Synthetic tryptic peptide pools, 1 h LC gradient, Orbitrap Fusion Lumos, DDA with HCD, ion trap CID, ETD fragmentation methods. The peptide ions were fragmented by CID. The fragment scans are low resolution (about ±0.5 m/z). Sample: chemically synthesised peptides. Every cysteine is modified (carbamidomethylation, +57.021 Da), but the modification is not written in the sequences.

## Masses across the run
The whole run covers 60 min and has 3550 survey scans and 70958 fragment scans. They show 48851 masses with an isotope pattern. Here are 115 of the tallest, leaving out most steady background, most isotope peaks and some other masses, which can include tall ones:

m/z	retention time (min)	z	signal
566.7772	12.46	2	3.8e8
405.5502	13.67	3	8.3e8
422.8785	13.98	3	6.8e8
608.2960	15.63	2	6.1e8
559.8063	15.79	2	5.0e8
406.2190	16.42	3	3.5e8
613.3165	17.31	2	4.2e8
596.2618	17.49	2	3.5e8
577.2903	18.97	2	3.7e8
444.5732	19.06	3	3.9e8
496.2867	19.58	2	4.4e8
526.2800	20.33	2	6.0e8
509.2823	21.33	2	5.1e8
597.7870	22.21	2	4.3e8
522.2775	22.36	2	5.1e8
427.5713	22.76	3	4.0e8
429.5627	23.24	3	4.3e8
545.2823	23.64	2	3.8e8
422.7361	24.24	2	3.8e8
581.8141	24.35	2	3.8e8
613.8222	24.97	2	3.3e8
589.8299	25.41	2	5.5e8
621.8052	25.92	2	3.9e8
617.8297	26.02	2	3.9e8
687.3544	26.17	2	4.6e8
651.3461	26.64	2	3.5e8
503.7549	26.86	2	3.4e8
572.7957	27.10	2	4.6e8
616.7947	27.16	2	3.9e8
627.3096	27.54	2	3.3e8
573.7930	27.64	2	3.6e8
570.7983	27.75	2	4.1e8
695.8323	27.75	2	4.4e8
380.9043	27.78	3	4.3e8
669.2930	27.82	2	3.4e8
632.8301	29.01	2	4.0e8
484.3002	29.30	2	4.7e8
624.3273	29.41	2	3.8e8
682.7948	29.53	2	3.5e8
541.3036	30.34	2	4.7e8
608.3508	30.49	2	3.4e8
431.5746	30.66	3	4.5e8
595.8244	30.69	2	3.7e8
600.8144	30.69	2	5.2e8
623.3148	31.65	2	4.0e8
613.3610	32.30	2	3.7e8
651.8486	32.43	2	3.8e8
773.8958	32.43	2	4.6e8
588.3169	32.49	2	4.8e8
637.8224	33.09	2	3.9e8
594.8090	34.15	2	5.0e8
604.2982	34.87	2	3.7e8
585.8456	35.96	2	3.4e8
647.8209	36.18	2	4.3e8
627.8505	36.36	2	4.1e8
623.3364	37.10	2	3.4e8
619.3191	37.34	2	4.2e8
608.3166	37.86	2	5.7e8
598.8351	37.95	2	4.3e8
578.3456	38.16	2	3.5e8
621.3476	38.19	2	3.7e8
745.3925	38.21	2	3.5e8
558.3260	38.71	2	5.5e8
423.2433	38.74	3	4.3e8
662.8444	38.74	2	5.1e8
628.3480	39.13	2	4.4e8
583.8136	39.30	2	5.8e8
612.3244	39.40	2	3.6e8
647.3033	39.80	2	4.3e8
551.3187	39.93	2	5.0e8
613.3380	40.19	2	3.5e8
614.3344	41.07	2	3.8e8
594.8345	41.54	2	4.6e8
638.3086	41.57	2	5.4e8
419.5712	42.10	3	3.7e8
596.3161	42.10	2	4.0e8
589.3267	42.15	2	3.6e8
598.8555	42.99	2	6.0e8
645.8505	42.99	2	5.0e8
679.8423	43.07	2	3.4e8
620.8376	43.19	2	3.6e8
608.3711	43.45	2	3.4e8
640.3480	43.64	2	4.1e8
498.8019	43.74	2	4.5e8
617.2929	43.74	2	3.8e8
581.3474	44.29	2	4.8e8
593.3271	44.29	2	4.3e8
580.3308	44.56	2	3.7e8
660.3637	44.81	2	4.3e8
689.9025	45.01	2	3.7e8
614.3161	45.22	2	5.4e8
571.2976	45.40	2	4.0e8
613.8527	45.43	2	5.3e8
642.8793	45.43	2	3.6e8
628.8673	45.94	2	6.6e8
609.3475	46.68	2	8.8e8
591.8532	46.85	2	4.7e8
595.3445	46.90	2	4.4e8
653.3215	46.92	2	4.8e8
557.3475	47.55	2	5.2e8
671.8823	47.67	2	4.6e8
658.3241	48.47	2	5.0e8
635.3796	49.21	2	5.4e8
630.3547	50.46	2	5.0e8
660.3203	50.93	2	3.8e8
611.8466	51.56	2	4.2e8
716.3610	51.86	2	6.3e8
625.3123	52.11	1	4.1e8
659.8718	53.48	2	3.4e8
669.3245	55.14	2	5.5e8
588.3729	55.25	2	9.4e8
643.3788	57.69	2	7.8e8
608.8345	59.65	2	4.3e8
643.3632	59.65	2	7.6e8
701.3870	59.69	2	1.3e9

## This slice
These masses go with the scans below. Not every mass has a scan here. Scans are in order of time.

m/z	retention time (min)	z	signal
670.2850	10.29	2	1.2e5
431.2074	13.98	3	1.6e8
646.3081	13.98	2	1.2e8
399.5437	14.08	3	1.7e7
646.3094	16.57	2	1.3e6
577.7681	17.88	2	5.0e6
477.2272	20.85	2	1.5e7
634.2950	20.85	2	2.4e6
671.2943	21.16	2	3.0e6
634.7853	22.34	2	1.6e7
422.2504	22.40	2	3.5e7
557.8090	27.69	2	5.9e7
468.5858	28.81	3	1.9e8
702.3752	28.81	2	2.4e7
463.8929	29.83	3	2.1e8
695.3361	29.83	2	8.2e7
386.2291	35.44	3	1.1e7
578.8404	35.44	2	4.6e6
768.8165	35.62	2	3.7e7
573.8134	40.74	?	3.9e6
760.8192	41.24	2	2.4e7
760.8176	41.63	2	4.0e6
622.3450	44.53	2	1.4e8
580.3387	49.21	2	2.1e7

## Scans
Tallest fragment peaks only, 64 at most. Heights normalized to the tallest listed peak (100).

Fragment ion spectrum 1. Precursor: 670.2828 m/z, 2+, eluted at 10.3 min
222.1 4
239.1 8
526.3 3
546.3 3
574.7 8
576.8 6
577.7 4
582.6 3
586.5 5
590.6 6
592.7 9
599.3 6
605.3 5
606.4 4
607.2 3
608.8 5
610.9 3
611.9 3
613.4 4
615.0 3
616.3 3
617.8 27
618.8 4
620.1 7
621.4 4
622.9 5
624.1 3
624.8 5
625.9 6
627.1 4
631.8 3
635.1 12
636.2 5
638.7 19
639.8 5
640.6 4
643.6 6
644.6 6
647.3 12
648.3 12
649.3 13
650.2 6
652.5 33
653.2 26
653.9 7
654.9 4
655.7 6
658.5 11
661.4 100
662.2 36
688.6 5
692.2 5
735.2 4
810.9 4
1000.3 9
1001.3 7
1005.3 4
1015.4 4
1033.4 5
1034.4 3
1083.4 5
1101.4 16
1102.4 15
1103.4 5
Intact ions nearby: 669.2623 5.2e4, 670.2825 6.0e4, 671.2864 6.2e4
Peak labels:
p-H2O 2+	661.4
y9	1101.4
y8	1000.3
b2	239.1
y8 M+1	1001.3
y4	599.3
y9-H2O	1083.4
b9	1033.4
b9-H2O	1015.4
b9 M+1	1034.4
b5	526.3
Proposed sequence: THTGEQSYECK [99%]

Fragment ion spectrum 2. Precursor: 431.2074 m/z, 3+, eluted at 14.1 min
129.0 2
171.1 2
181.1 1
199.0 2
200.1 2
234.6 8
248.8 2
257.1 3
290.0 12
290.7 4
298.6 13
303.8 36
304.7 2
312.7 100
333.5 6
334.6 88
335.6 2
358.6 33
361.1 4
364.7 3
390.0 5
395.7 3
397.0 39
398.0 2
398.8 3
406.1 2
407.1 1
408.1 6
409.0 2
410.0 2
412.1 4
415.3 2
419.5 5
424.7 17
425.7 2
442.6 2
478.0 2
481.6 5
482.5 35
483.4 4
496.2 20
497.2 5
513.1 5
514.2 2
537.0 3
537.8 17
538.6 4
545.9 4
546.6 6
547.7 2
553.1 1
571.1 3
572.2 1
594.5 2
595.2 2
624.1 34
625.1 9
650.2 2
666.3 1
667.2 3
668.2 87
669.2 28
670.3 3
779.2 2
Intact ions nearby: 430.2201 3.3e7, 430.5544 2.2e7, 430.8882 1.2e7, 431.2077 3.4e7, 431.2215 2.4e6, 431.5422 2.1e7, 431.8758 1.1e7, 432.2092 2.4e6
Peak labels:
b6 2+	312.7
y5 2+	334.6
y5	668.2
b4	397.0
b6-H2O 2+	303.8
b6	624.1
y5 M+1	669.2
b5	496.2
y2-NH3	290.0
b6 M+1	625.1
y3	408.1
b5 M+1	497.2
b7 2+	361.1
y4	571.1
y6 2+	398.8
y1-H2O	129.0
b4 M+1	398.0
y6-NH3	779.2
y5-H2O	650.2
b5 2+	248.8
y3 M+1	409.0
y4 M+1	572.2
Proposed sequence: THTGVQPYTCK [95%]

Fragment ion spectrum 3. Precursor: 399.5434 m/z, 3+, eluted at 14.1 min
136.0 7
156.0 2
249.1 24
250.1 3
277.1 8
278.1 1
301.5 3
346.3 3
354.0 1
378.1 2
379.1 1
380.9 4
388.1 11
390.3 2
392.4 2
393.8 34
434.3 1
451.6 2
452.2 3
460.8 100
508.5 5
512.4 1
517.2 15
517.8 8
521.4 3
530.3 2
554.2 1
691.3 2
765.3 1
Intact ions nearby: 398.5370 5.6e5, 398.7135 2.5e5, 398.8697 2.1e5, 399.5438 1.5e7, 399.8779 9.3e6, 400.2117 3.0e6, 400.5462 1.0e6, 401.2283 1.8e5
Peak labels:
y7 2+	460.8
p-H2O 3+	393.8
a2	249.1
y8 2+	517.2
b2	277.1
y5 2+	346.3
b8 2+	521.4
y5	691.3
y4	554.2
Proposed sequence: YLTQHERIH [99%]

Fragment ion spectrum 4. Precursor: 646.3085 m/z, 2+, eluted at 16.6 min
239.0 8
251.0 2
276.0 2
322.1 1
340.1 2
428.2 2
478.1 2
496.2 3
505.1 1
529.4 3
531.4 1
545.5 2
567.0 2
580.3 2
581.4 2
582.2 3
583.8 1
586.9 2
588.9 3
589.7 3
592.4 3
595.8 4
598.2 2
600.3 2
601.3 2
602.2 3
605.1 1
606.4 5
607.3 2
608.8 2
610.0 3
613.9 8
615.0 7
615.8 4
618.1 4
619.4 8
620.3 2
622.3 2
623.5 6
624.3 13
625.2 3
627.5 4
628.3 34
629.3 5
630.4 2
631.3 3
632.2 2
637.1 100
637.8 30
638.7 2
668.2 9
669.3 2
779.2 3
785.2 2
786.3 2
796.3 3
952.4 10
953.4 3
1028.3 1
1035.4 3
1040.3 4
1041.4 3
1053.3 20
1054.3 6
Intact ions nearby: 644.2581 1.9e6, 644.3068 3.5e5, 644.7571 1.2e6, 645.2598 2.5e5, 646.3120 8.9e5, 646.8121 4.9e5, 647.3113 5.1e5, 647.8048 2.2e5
Same neutral mass as scan 2, in a different charge state, but 3 min later. The peaks in common include that scan's b5, b6 and y5.
Peak labels:
p-H2O 2+	637.1
y9	1053.3
b6	624.3
y8	952.4
y5	668.2
b2	239.0
y9 M+1	1054.3
y10 2+	595.8
y8 M+1	953.4
y6	796.3
b6 M+1	625.2
y6-NH3	779.2
y9-H2O	1035.4
b5	496.2
b3	340.1
y5 M+1	669.3
b5-H2O	478.1
Proposed sequence: THTGVQPYTCK [99%]

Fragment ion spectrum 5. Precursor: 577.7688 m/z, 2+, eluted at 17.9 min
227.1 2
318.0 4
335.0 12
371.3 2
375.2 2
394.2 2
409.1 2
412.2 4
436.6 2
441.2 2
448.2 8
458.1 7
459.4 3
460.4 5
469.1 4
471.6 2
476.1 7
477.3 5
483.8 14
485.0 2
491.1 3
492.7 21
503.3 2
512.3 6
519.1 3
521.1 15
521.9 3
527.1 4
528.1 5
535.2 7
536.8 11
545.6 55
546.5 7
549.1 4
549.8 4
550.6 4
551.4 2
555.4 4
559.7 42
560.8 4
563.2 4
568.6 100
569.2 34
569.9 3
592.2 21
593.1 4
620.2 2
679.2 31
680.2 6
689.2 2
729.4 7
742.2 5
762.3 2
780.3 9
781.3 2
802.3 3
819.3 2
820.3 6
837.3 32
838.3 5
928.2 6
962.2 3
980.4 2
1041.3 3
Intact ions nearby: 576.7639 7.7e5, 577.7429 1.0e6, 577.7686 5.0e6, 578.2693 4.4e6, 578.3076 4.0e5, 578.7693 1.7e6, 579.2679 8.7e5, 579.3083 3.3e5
Peak labels:
p-H2O 2+	568.6
y8	837.3
y6	679.2
y9 2+	492.7
y5	592.2
y10 2+	521.1
y9-H2O 2+	483.8
y2	335.0
y7	780.3
y3	448.2
b5	476.1
y4	535.2
b5-H2O	458.1
y6 M+1	680.2
y8 M+1	838.3
y5 M+1	593.1
b6	563.2
b9-H2O	802.3
y10	1041.3
b7	620.2
y7 M+1	781.3
y8-H2O	819.3
y7-H2O	762.3
b10	980.4
b8-H2O	689.2
b4	375.2
Proposed sequence: LGM[+15.9949]GTSGSLCR [99%]

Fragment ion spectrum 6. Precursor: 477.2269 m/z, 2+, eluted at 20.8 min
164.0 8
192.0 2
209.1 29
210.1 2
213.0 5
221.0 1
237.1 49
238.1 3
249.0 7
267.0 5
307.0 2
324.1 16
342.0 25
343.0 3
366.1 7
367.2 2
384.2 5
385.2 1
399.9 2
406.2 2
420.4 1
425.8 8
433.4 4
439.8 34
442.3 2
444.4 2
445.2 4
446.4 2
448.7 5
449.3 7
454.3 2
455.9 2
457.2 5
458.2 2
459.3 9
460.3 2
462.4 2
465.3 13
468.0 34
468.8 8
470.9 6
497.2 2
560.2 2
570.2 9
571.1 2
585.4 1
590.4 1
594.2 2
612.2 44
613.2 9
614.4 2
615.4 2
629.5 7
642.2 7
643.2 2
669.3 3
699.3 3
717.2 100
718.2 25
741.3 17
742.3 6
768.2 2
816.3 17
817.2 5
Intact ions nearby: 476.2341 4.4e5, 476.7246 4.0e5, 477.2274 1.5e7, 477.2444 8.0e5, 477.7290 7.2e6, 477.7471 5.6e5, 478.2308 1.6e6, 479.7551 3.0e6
Peak labels:
y6	717.2
b2	237.1
b5	612.2
p-H2O 2+	468.0
b7 2+	439.8
a2	209.1
y3	342.0
y6 M+1	718.2
y7	816.3
b6	741.3
y3-H2O	324.1
b5 M+1	613.2
y5	570.2
b3-H2O	366.1
b6 M+1	742.3
b3	384.2
y4	457.2
y2	213.0
y7 M+1	817.2
y6-H2O	699.3
b5-H2O	594.2
b4	497.2
y5 M+1	571.1
y4 M+1	458.2
b3-H2O M+1	367.2
b3 M+1	385.2
Proposed sequence: HVFIDEHG [99%]

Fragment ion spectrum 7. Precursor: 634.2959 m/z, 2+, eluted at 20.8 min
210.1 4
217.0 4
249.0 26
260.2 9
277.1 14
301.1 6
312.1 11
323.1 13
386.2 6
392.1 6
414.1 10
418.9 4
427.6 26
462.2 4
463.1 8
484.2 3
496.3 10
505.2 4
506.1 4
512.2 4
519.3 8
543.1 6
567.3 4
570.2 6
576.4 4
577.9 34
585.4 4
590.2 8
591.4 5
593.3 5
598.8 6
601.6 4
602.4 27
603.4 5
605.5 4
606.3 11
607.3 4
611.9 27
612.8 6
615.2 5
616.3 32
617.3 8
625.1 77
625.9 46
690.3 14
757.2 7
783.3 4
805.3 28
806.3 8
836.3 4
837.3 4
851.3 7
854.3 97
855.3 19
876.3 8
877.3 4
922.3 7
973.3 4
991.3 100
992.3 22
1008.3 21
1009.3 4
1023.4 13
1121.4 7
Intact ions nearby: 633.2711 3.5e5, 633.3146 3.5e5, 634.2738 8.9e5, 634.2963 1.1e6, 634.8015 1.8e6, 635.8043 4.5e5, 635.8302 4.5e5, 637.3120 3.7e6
Peak labels:
y10	991.3
p-H2O 2+	625.1
y11 2+	577.9
y8	805.3
a2	249.0
y10 M+1	992.3
b2	277.1
y7	690.3
y10 2+	496.3
y9	876.3
y5	519.3
b4	463.1
b8	806.3
b11	1121.4
b3	392.1
y6-H2O	615.2
y9 M+1	877.3
y4	462.2
y10-H2O	973.3
Proposed sequence: LYDADGNGSIDK [98%]

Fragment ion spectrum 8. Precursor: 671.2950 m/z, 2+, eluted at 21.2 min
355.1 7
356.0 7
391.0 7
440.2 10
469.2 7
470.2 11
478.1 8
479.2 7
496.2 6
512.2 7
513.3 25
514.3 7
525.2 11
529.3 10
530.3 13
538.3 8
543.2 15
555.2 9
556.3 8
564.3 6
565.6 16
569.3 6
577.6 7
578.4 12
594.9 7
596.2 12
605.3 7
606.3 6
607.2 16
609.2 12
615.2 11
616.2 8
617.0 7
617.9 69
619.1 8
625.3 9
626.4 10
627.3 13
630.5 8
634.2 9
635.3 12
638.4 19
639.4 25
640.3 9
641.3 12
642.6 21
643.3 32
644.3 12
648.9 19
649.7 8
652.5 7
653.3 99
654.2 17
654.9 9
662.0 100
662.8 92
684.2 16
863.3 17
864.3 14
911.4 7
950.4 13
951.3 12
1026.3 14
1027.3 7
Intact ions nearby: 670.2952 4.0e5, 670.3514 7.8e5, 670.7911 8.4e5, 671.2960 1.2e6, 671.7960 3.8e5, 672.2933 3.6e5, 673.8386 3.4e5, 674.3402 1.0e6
Peak labels: nothing assigned
Proposed sequence: not identified

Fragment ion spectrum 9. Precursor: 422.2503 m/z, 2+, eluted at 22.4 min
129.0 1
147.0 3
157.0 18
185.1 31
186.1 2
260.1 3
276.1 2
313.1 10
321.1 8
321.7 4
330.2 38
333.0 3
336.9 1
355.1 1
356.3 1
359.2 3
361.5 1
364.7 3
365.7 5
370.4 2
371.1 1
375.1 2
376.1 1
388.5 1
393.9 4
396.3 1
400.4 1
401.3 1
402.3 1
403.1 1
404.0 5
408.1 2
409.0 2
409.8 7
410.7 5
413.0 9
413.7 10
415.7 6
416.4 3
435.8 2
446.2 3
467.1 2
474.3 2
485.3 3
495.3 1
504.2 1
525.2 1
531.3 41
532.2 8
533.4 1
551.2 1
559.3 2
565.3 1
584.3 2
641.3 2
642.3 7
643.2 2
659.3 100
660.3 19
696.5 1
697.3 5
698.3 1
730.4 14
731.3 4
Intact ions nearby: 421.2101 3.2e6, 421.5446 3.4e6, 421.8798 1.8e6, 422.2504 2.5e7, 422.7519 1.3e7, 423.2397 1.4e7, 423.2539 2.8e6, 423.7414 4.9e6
Peak labels:
y6	659.3
y5	531.3
y6 2+	330.2
b2	185.1
y6 M+1	660.3
a2	157.0
y7	730.4
b3	313.1
p-H2O 2+	413.0
y5 M+1	532.2
y6-NH3	642.3
b7	697.3
y7 2+	365.7
y7 M+1	731.3
y3	359.2
y1	147.0
y2	260.1
b5	485.3
y6-NH3 M+1	643.2
b7 M+1	698.3
Proposed sequence: LAQGDVLK [99%]

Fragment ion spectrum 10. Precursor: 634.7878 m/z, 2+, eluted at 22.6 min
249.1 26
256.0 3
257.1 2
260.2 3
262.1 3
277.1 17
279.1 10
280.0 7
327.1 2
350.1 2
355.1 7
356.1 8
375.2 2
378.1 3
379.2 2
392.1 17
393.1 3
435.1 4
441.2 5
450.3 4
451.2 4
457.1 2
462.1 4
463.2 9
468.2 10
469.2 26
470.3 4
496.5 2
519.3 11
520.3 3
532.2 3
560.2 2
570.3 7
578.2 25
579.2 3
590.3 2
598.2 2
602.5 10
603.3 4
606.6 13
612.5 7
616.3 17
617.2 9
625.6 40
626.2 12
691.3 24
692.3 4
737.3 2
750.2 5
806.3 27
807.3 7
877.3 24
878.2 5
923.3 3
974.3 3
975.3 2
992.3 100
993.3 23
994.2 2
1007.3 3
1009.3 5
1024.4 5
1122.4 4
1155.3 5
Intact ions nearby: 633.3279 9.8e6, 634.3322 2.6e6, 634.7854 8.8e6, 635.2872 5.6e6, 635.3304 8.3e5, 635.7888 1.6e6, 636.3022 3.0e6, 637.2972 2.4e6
Against scan 7, the neutral mass is about 0.98 Da heavier. The peaks in common include scan 7's b2, b3, b4, y4 and y5.
Peak labels:
y10	992.3
p-H2O 2+	625.6
y8	806.3
a2	249.1
b5	578.2
y7	691.3
y9	877.3
y10 M+1	993.3
y6-H2O	616.3
b2	277.1
b3	392.1
y5	519.3
b4	463.2
b8	807.3
y9 M+1	878.2
b7	750.2
y7 M+1	692.3
b11	1122.4
a4	435.1
y4	462.1
b10	1007.3
b3 M+1	393.1
y10-H2O	974.3
y2	262.1
y5 M+1	520.3
b5 M+1	579.2
y3	375.2
b5-H2O	560.2
Proposed sequence: LYDADGN[+0.9840]GSIDK [98%]

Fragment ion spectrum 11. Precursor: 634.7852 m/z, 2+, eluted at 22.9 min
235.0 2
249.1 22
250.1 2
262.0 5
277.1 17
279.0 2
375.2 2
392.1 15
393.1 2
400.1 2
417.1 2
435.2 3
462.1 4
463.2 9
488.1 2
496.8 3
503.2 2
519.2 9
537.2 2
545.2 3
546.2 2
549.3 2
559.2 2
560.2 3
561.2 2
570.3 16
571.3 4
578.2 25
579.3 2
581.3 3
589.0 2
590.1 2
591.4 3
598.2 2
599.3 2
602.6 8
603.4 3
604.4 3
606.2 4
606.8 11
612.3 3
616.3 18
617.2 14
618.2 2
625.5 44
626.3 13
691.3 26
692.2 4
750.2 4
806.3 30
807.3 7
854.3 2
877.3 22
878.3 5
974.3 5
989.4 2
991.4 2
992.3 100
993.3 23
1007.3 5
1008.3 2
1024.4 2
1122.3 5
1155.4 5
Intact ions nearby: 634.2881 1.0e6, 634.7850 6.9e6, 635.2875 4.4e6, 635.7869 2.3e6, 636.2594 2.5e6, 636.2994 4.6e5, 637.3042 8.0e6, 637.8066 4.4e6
Same precursor as scan 10 and at about the same time. Shared peaks include scan 10's y2, y3, y4, y5, y7, y8, y9 and y10.
Peak labels:
y10	992.3
p-H2O 2+	625.5
y8	806.3
y7	691.3
b5	578.2
y10 M+1	993.3
a2	249.1
y9	877.3
y6-H2O	616.3
b2	277.1
b3	392.1
b4	463.2
y5	519.2
b8	807.3
b11	1122.3
y10-H2O	974.3
y2	262.0
y11	1155.4
y9 M+1	878.3
b10	1007.3
b7	750.2
y7 M+1	692.2
y4	462.1
a4	435.2
b5-H2O	560.2
y10 2+	496.8
b5 M+1	579.3
b10-H2O	989.4
b3 M+1	393.1
y3	375.2
b10 M+1	1008.3
Proposed sequence: LYDADGN[+0.9840]GSIDK [95%]

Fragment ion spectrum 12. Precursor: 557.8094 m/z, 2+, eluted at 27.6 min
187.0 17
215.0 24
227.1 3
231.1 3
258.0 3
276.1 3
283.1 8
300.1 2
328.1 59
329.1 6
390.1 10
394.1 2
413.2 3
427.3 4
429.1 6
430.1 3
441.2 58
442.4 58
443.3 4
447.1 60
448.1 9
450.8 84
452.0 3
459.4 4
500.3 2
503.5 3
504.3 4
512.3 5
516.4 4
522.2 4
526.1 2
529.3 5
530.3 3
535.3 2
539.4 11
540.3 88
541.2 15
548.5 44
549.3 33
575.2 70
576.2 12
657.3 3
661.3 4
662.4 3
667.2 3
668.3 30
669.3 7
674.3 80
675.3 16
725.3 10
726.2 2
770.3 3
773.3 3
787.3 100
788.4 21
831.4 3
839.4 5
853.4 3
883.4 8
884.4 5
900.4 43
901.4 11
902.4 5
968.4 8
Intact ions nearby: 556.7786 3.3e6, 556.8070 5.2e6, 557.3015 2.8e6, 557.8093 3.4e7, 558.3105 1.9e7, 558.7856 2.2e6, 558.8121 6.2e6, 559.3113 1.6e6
Peak labels:
y7	787.3
b5	540.3
y8 2+	450.8
y6	674.3
y5	575.2
y4	447.1
b3	328.1
b4	441.2
p-H2O 2+	548.5
y8	900.4
b6	668.3
b2	215.0
y7 M+1	788.4
a2	187.0
y6 M+1	675.3
b5 M+1	541.2
y5 M+1	576.2
y8 M+1	901.4
y3	390.1
b7	725.3
y4 M+1	448.1
b9	968.4
y8-NH3	883.4
b6 M+1	669.3
y4-H2O	429.1
y8-NH3 M+1	884.4
b8	839.4
a5	512.3
b5-H2O	522.2
y2	276.1
y7-NH3	770.3
a4	413.2
y6-NH3	657.3
y2-H2O	258.0
a3	300.1
y9 2+	500.3
b7 M+1	726.2
y7 2+	394.1
Proposed sequence: DVILVQGNEK [99%]

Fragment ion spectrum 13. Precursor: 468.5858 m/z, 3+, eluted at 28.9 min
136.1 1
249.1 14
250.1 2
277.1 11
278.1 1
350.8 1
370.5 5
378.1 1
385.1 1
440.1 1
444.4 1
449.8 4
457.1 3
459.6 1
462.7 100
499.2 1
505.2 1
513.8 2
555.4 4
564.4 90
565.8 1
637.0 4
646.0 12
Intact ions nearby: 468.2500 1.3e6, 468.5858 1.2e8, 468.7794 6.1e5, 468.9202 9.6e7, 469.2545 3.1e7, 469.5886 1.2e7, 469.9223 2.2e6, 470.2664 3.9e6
Peak labels:
p-H2O 3+	462.7
y9 2+	564.4
a2	249.1
y10 2+	646.0
b2	277.1
y9-H2O 3+	370.5
y7 2+	449.8
y9-H2O 2+	555.4
y10-H2O 2+	637.0
Proposed sequence: LYTQYHVNPLR [99%]

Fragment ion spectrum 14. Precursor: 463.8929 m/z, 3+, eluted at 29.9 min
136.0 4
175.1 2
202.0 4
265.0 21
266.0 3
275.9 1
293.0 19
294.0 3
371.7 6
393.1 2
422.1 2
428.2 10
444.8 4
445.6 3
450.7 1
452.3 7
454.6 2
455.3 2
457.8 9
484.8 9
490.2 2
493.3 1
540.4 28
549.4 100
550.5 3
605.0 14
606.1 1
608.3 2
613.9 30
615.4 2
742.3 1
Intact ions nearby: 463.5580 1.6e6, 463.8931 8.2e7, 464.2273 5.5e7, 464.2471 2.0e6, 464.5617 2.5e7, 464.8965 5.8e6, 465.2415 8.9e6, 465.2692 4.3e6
Peak labels:
y9 2+	549.4
y10 2+	613.9
y9-H2O 2+	540.4
a2	265.0
b2	293.0
y7 2+	428.2
y8 2+	484.8
p-H2O 3+	457.8
y6 2+	371.7
y3 2+	202.0
b10 2+	608.3
b3	422.1
y4	490.2
b6 2+	393.1
y1	175.1
y6	742.3
Proposed sequence: YEEILHDSLDR [99%]

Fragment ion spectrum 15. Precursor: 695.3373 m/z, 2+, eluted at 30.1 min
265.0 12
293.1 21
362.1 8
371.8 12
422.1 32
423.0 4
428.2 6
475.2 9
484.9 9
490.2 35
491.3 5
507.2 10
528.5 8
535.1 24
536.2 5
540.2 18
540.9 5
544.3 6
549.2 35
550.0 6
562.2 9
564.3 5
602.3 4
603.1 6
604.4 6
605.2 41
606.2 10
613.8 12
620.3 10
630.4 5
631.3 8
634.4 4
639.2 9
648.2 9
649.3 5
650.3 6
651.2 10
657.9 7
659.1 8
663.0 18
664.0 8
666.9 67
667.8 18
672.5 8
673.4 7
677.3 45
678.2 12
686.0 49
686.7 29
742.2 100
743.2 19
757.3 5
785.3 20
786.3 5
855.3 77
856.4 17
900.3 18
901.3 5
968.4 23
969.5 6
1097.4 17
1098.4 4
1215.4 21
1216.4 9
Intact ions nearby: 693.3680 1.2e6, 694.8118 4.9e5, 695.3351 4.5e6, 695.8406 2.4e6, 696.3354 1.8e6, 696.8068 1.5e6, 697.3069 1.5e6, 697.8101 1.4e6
The same neutral mass as scan 14, in a different charge state and at about the same time. Recurring here: scan 14's b3, y4, y6, y6 2+, y7 2+, y8 2+, y9 2+ and y10 2+.
Peak labels:
y6	742.2
y7	855.3
p-H2O 2+	686.0
y5	605.2
y4	490.2
y9 2+	549.2
b3	422.1
b4	535.1
y8	968.4
b2	293.1
b10	1215.4
b6	785.3
y6 M+1	743.2
y9-H2O 2+	540.2
b7	900.3
y9	1097.4
y7 M+1	856.4
y10 2+	613.8
a2	265.0
y6 2+	371.8
a5	620.3
a4	507.2
y5 M+1	606.2
b5	648.2
y8 2+	484.9
b10 M+1	1216.4
y8 M+1	969.5
y7 2+	428.2
b7 M+1	901.3
b6 M+1	786.3
a6	757.3
b4 M+1	536.2
b5 M+1	649.3
y4 M+1	491.3
b3 M+1	423.0
y9 M+1	1098.4
Proposed sequence: YEEILHDSLDR [99%]

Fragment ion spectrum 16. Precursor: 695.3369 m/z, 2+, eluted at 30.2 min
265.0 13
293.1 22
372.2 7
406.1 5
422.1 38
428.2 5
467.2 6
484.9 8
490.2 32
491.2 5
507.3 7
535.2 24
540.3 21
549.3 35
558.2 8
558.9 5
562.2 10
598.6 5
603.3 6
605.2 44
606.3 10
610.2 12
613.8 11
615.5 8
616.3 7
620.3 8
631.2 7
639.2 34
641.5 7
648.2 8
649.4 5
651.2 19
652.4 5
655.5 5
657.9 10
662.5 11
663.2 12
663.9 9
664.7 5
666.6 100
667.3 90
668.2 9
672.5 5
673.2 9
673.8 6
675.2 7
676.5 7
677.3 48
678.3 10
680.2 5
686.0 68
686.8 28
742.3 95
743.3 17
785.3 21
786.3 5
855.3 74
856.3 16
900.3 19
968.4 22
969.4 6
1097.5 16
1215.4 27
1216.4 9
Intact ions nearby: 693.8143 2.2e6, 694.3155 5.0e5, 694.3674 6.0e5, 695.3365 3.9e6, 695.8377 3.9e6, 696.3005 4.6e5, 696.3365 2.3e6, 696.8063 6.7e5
The same precursor as scan 15 and at about the same time. Recurring here: scan 15's y6, y7, y7 2+, y8, y8 2+, y9, y9 2+ and y10 2+.
Peak labels:
y6	742.3
y7	855.3
p-H2O 2+	686.0
y5	605.2
b3	422.1
y9 2+	549.3
y4	490.2
b10	1215.4
b4	535.2
b2	293.1
y8	968.4
y9-H2O 2+	540.3
b6	785.3
b7	900.3
y6 M+1	743.3
y9	1097.5
y7 M+1	856.3
a2	265.0
y10 2+	613.8
y5 M+1	606.3
b10 M+1	1216.4
a5	620.3
b5	648.2
y8 2+	484.9
a4	507.3
b5-NH3	631.2
b6 M+1	786.3
y4 M+1	491.2
y7 2+	428.2
Proposed sequence: YEEILHDSLDR [99%]

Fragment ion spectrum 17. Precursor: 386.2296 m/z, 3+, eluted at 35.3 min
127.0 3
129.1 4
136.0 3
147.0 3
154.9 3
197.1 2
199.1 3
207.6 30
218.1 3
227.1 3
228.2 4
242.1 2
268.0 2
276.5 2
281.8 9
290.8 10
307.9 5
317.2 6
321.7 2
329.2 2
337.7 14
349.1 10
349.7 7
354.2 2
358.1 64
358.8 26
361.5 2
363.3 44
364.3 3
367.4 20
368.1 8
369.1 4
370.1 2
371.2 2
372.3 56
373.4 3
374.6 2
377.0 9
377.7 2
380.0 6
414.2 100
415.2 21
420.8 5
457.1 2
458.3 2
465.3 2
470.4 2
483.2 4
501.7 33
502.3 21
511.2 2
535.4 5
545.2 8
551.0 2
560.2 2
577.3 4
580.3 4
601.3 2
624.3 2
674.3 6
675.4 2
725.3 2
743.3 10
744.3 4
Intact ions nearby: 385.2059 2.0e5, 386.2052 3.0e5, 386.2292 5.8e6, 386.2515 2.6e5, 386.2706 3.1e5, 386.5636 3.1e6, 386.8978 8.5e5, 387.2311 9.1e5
Peak labels:
y4	414.2
b7 2+	372.3
b7-H2O 2+	363.3
y9 2+	501.7
y4 2+	207.6
y4 M+1	415.2
y10 3+	367.4
y6 2+	337.7
b7	743.3
b6 2+	290.8
b6-H2O 2+	281.8
y6	674.3
y3	317.2
b5	483.2
b6	580.3
y5	577.3
b7 M+1	744.3
y2	218.1
b2	154.9
imm Y	136.0
y1	147.0
y8 2+	458.3
y6 M+1	675.4
Proposed sequence: GPSKLPYPVAK [99%]

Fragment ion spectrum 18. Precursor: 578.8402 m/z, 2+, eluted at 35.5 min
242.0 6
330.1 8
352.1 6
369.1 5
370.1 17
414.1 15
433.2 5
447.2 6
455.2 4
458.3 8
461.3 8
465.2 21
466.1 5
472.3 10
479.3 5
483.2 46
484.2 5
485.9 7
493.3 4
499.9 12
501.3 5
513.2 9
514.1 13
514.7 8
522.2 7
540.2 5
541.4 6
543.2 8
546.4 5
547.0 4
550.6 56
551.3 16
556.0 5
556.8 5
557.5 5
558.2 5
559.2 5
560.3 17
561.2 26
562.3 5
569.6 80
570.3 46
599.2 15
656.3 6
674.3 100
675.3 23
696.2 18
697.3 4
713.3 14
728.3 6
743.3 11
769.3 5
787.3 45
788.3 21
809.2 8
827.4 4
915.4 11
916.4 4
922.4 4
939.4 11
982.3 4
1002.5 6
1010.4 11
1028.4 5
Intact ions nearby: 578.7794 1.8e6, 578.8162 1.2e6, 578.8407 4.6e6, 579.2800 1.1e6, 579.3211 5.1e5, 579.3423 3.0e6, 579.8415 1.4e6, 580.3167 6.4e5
Same neutral mass as scan 17, in a different charge state and at about the same time. Shared peaks include scan 17's b5, b7, y4, y6 and y8 2+.
Peak labels:
y6	674.3
p-H2O 2+	569.6
y10 2+	550.6
b5	483.2
y7	787.3
y6 M+1	675.3
y7 M+1	788.3
b5-H2O	465.2
b4	370.1
y4	414.1
b10	1010.4
b7	743.3
y8	915.4
b9	939.4
y8 2+	458.3
y9	1002.5
y6-H2O	656.3
b3	242.0
b4-H2O	352.1
b5 M+1	484.2
y5-H2O	559.2
y7-H2O	769.3
b9-NH3	922.4
a5	455.2
y8 M+1	916.4
Proposed sequence: GPSKLPYPVAK [99%]

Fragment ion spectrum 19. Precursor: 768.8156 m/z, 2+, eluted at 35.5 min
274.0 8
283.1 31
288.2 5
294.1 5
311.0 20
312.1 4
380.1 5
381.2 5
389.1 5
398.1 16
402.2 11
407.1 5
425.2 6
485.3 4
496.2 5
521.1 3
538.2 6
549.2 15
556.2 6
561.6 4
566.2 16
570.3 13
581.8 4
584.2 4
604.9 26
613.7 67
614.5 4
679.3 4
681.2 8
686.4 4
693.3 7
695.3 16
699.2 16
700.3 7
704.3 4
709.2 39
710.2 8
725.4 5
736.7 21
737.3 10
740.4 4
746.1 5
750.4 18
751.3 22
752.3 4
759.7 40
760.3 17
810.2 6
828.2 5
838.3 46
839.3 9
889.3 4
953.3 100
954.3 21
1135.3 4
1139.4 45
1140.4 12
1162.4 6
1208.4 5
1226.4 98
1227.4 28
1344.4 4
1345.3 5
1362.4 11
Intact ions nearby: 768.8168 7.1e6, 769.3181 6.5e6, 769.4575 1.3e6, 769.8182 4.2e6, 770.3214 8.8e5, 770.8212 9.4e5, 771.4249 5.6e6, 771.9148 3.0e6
Peak labels:
y7	953.3
y9	1226.4
y9 2+	613.7
y6	838.3
y8	1139.4
p-H2O 2+	759.7
y5	709.2
a2	283.1
y9 M+1	1227.4
y9-H2O 2+	604.9
y7 M+1	954.3
b2	311.0
b5	699.2
b3	398.1
y10 2+	695.3
b4-H2O	566.2
y4	549.2
y8 2+	570.3
y8 M+1	1140.4
b10	1362.4
y3	402.2
y6 M+1	839.3
y5 M+1	710.2
b5-H2O	681.2
b5 M+1	700.3
b6-H2O	810.2
a4	556.2
y2	288.2
b3-H2O	380.1
b6	828.2
y9-H2O	1208.4
b10-H2O	1344.4
b4	584.2
b8	1135.3
Proposed sequence: FYSWDECM[+15.9949]NLR [99%]

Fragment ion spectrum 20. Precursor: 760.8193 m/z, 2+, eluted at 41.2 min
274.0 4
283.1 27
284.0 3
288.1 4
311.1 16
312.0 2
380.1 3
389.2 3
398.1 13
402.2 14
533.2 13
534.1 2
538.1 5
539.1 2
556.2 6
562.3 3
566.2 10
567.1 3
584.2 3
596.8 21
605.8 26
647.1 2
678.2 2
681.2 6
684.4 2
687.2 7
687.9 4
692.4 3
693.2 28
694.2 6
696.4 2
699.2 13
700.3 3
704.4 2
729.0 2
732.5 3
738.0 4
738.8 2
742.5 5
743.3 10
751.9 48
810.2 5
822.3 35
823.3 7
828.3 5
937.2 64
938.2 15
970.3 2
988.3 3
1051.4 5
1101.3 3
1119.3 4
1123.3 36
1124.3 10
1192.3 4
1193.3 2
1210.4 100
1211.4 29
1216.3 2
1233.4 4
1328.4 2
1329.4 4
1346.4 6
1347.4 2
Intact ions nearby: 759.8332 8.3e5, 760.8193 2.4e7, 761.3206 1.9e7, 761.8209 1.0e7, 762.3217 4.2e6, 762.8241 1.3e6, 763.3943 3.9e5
Compared with scan 19, this peptide measures about 15.99 Da lighter. Recurring here: that scan's b2, b3, b4, b5, b6, y2 and y3. Shifted by that mass: that scan's b8 to 1119.3, b10 to 1346.4, y4 to 533.2, y5 to 693.2, y6 to 822.3.
Peak labels:
y9	1210.4
y7	937.2
p-H2O 2+	751.9
y8	1123.3
y6	822.3
y9 M+1	1211.4
y5	693.2
a2	283.1
y9 2+	605.8
y9-H2O 2+	596.8
b2	311.1
y7 M+1	938.2
y3	402.2
b3	398.1
b5	699.2
y4	533.2
b4-H2O	566.2
y8 M+1	1124.3
y6 M+1	823.3
y10 2+	687.2
b10	1346.4
y5 M+1	694.2
a4	556.2
b5-H2O	681.2
b6-H2O	810.2
b6	828.3
b9	1233.4
b8	1119.3
y2	288.1
y9-H2O	1192.3
b10-NH3	1329.4
b8-H2O	1101.3
b3-H2O	380.1
b7	988.3
y8 2+	562.3
b5 M+1	700.3
b4	584.2
b10 M+1	1347.4
b7-H2O	970.3
b10-H2O	1328.4
y4 M+1	534.1
b9-NH3	1216.3
Proposed sequence: FYSWDECMNLR [99%]

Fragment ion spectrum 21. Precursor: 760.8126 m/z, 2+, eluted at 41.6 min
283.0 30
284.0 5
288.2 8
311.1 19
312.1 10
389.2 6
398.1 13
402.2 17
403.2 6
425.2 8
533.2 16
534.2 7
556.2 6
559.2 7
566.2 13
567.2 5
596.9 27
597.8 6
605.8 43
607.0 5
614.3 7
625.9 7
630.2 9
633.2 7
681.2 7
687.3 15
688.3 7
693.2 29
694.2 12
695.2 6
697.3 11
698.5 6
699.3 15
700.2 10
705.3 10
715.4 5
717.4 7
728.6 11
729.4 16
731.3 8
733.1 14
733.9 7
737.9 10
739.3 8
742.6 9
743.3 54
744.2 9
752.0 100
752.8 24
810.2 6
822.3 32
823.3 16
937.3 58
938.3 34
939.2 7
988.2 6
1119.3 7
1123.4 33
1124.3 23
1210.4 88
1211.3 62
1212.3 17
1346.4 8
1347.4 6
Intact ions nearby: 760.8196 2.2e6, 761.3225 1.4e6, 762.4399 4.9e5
Same precursor as scan 20 and at about the same time. The peaks in common include scan 20's y4, y5, y6, y7, y8, y9, y9 2+ and y10 2+.
Peak labels:
p-H2O 2+	752.0
y9	1210.4
y9 M+1	1211.3
y7	937.3
y9 2+	605.8
y7 M+1	938.3
y8	1123.4
y6	822.3
a2	283.0
y5	693.2
y9-H2O 2+	596.9
y8 M+1	1124.3
b2	311.1
y3	402.2
y4	533.2
y6 M+1	823.3
y10 2+	687.3
b5	699.3
b3	398.1
b4-H2O	566.2
y5 M+1	694.2
y2	288.2
b10	1346.4
b8	1119.3
y4 M+1	534.2
b5-H2O	681.2
b7	988.2
a4	556.2
y3 M+1	403.2
b6-H2O	810.2
b10 M+1	1347.4
b4-H2O M+1	567.2
Proposed sequence: FYSWDECMNLR [90%]

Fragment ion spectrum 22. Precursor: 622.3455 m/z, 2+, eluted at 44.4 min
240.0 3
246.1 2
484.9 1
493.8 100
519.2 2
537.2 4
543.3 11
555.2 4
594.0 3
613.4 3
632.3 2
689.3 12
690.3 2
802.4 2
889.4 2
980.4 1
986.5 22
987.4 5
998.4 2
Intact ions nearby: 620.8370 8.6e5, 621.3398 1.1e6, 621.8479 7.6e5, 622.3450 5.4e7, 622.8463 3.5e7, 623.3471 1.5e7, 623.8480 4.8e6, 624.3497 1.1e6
Peak labels:
y9 2+	493.8
y9	986.5
y6	689.3
y10 2+	543.3
y9 M+1	987.4
b6-H2O	537.2
b6	555.2
p-H2O 2+	613.4
b3-H2O	240.0
y6 M+1	690.3
b10	998.4
y8	889.4
y2	246.1
y7	802.4
y5	632.3
b10-H2O	980.4
Proposed sequence: ASVPSIGCLLAR [99%]

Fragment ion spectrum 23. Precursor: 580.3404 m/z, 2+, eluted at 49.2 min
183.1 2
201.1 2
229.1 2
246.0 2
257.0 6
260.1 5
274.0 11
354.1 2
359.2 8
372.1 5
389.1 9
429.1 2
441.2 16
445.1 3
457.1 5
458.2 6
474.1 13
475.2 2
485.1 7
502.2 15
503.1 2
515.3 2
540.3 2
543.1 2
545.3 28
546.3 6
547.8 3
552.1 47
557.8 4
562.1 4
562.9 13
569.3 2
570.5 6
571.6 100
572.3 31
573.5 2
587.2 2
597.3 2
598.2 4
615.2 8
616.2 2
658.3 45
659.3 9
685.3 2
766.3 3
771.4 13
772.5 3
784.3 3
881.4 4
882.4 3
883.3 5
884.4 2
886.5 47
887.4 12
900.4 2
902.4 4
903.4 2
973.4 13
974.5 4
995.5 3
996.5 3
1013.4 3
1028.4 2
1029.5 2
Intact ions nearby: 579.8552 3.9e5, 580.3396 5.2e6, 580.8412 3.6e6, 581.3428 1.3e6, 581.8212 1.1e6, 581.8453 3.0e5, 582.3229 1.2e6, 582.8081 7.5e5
Peak labels:
p-H2O 2+	571.6
y8	886.5
y6	658.3
p-NH3 2+	572.3
y5	545.3
y4-NH3	441.2
b4	502.2
a4	474.1
y7	771.4
y9	973.4
y8 M+1	887.4
b2	274.0
b3	389.1
y6 M+1	659.3
y3	359.2
b5	615.2
y4	458.2
y5 M+1	546.3
y2	260.1
y9 M+1	974.5
b9	1013.4
b9-H2O	995.5
y7 M+1	772.5
a2	246.0
b4 M+1	503.1
b5-H2O	597.3
a5	587.2
b8	900.4
b5 M+1	616.2
Proposed sequence: WSDIISVVIK [99%]

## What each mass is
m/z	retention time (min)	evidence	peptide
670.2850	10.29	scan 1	THTGEQSYECK
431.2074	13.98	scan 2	THTGVQPYTCK
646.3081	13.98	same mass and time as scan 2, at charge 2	THTGVQPYTCK
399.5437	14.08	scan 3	YLTQHERIH
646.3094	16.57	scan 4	THTGVQPYTCK
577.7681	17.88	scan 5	LGM[+15.9949]GTSGSLCR
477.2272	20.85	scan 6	HVFIDEHG
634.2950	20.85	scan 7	LYDADGNGSIDK
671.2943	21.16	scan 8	unassigned
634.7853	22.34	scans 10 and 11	LYDADGN[+0.9840]GSIDK
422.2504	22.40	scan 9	LAQGDVLK
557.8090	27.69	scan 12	DVILVQGNEK
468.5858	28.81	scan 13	LYTQYHVNPLR
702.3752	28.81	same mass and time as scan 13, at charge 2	LYTQYHVNPLR
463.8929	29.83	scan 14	YEEILHDSLDR
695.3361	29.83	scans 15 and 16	YEEILHDSLDR
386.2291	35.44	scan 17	GPSKLPYPVAK
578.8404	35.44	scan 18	GPSKLPYPVAK
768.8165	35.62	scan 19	FYSWDECM[+15.9949]NLR
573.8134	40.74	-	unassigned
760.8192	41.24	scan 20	FYSWDECMNLR
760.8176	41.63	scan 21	FYSWDECMNLR
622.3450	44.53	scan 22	ASVPSIGCLLAR
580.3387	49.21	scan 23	WSDIISVVIK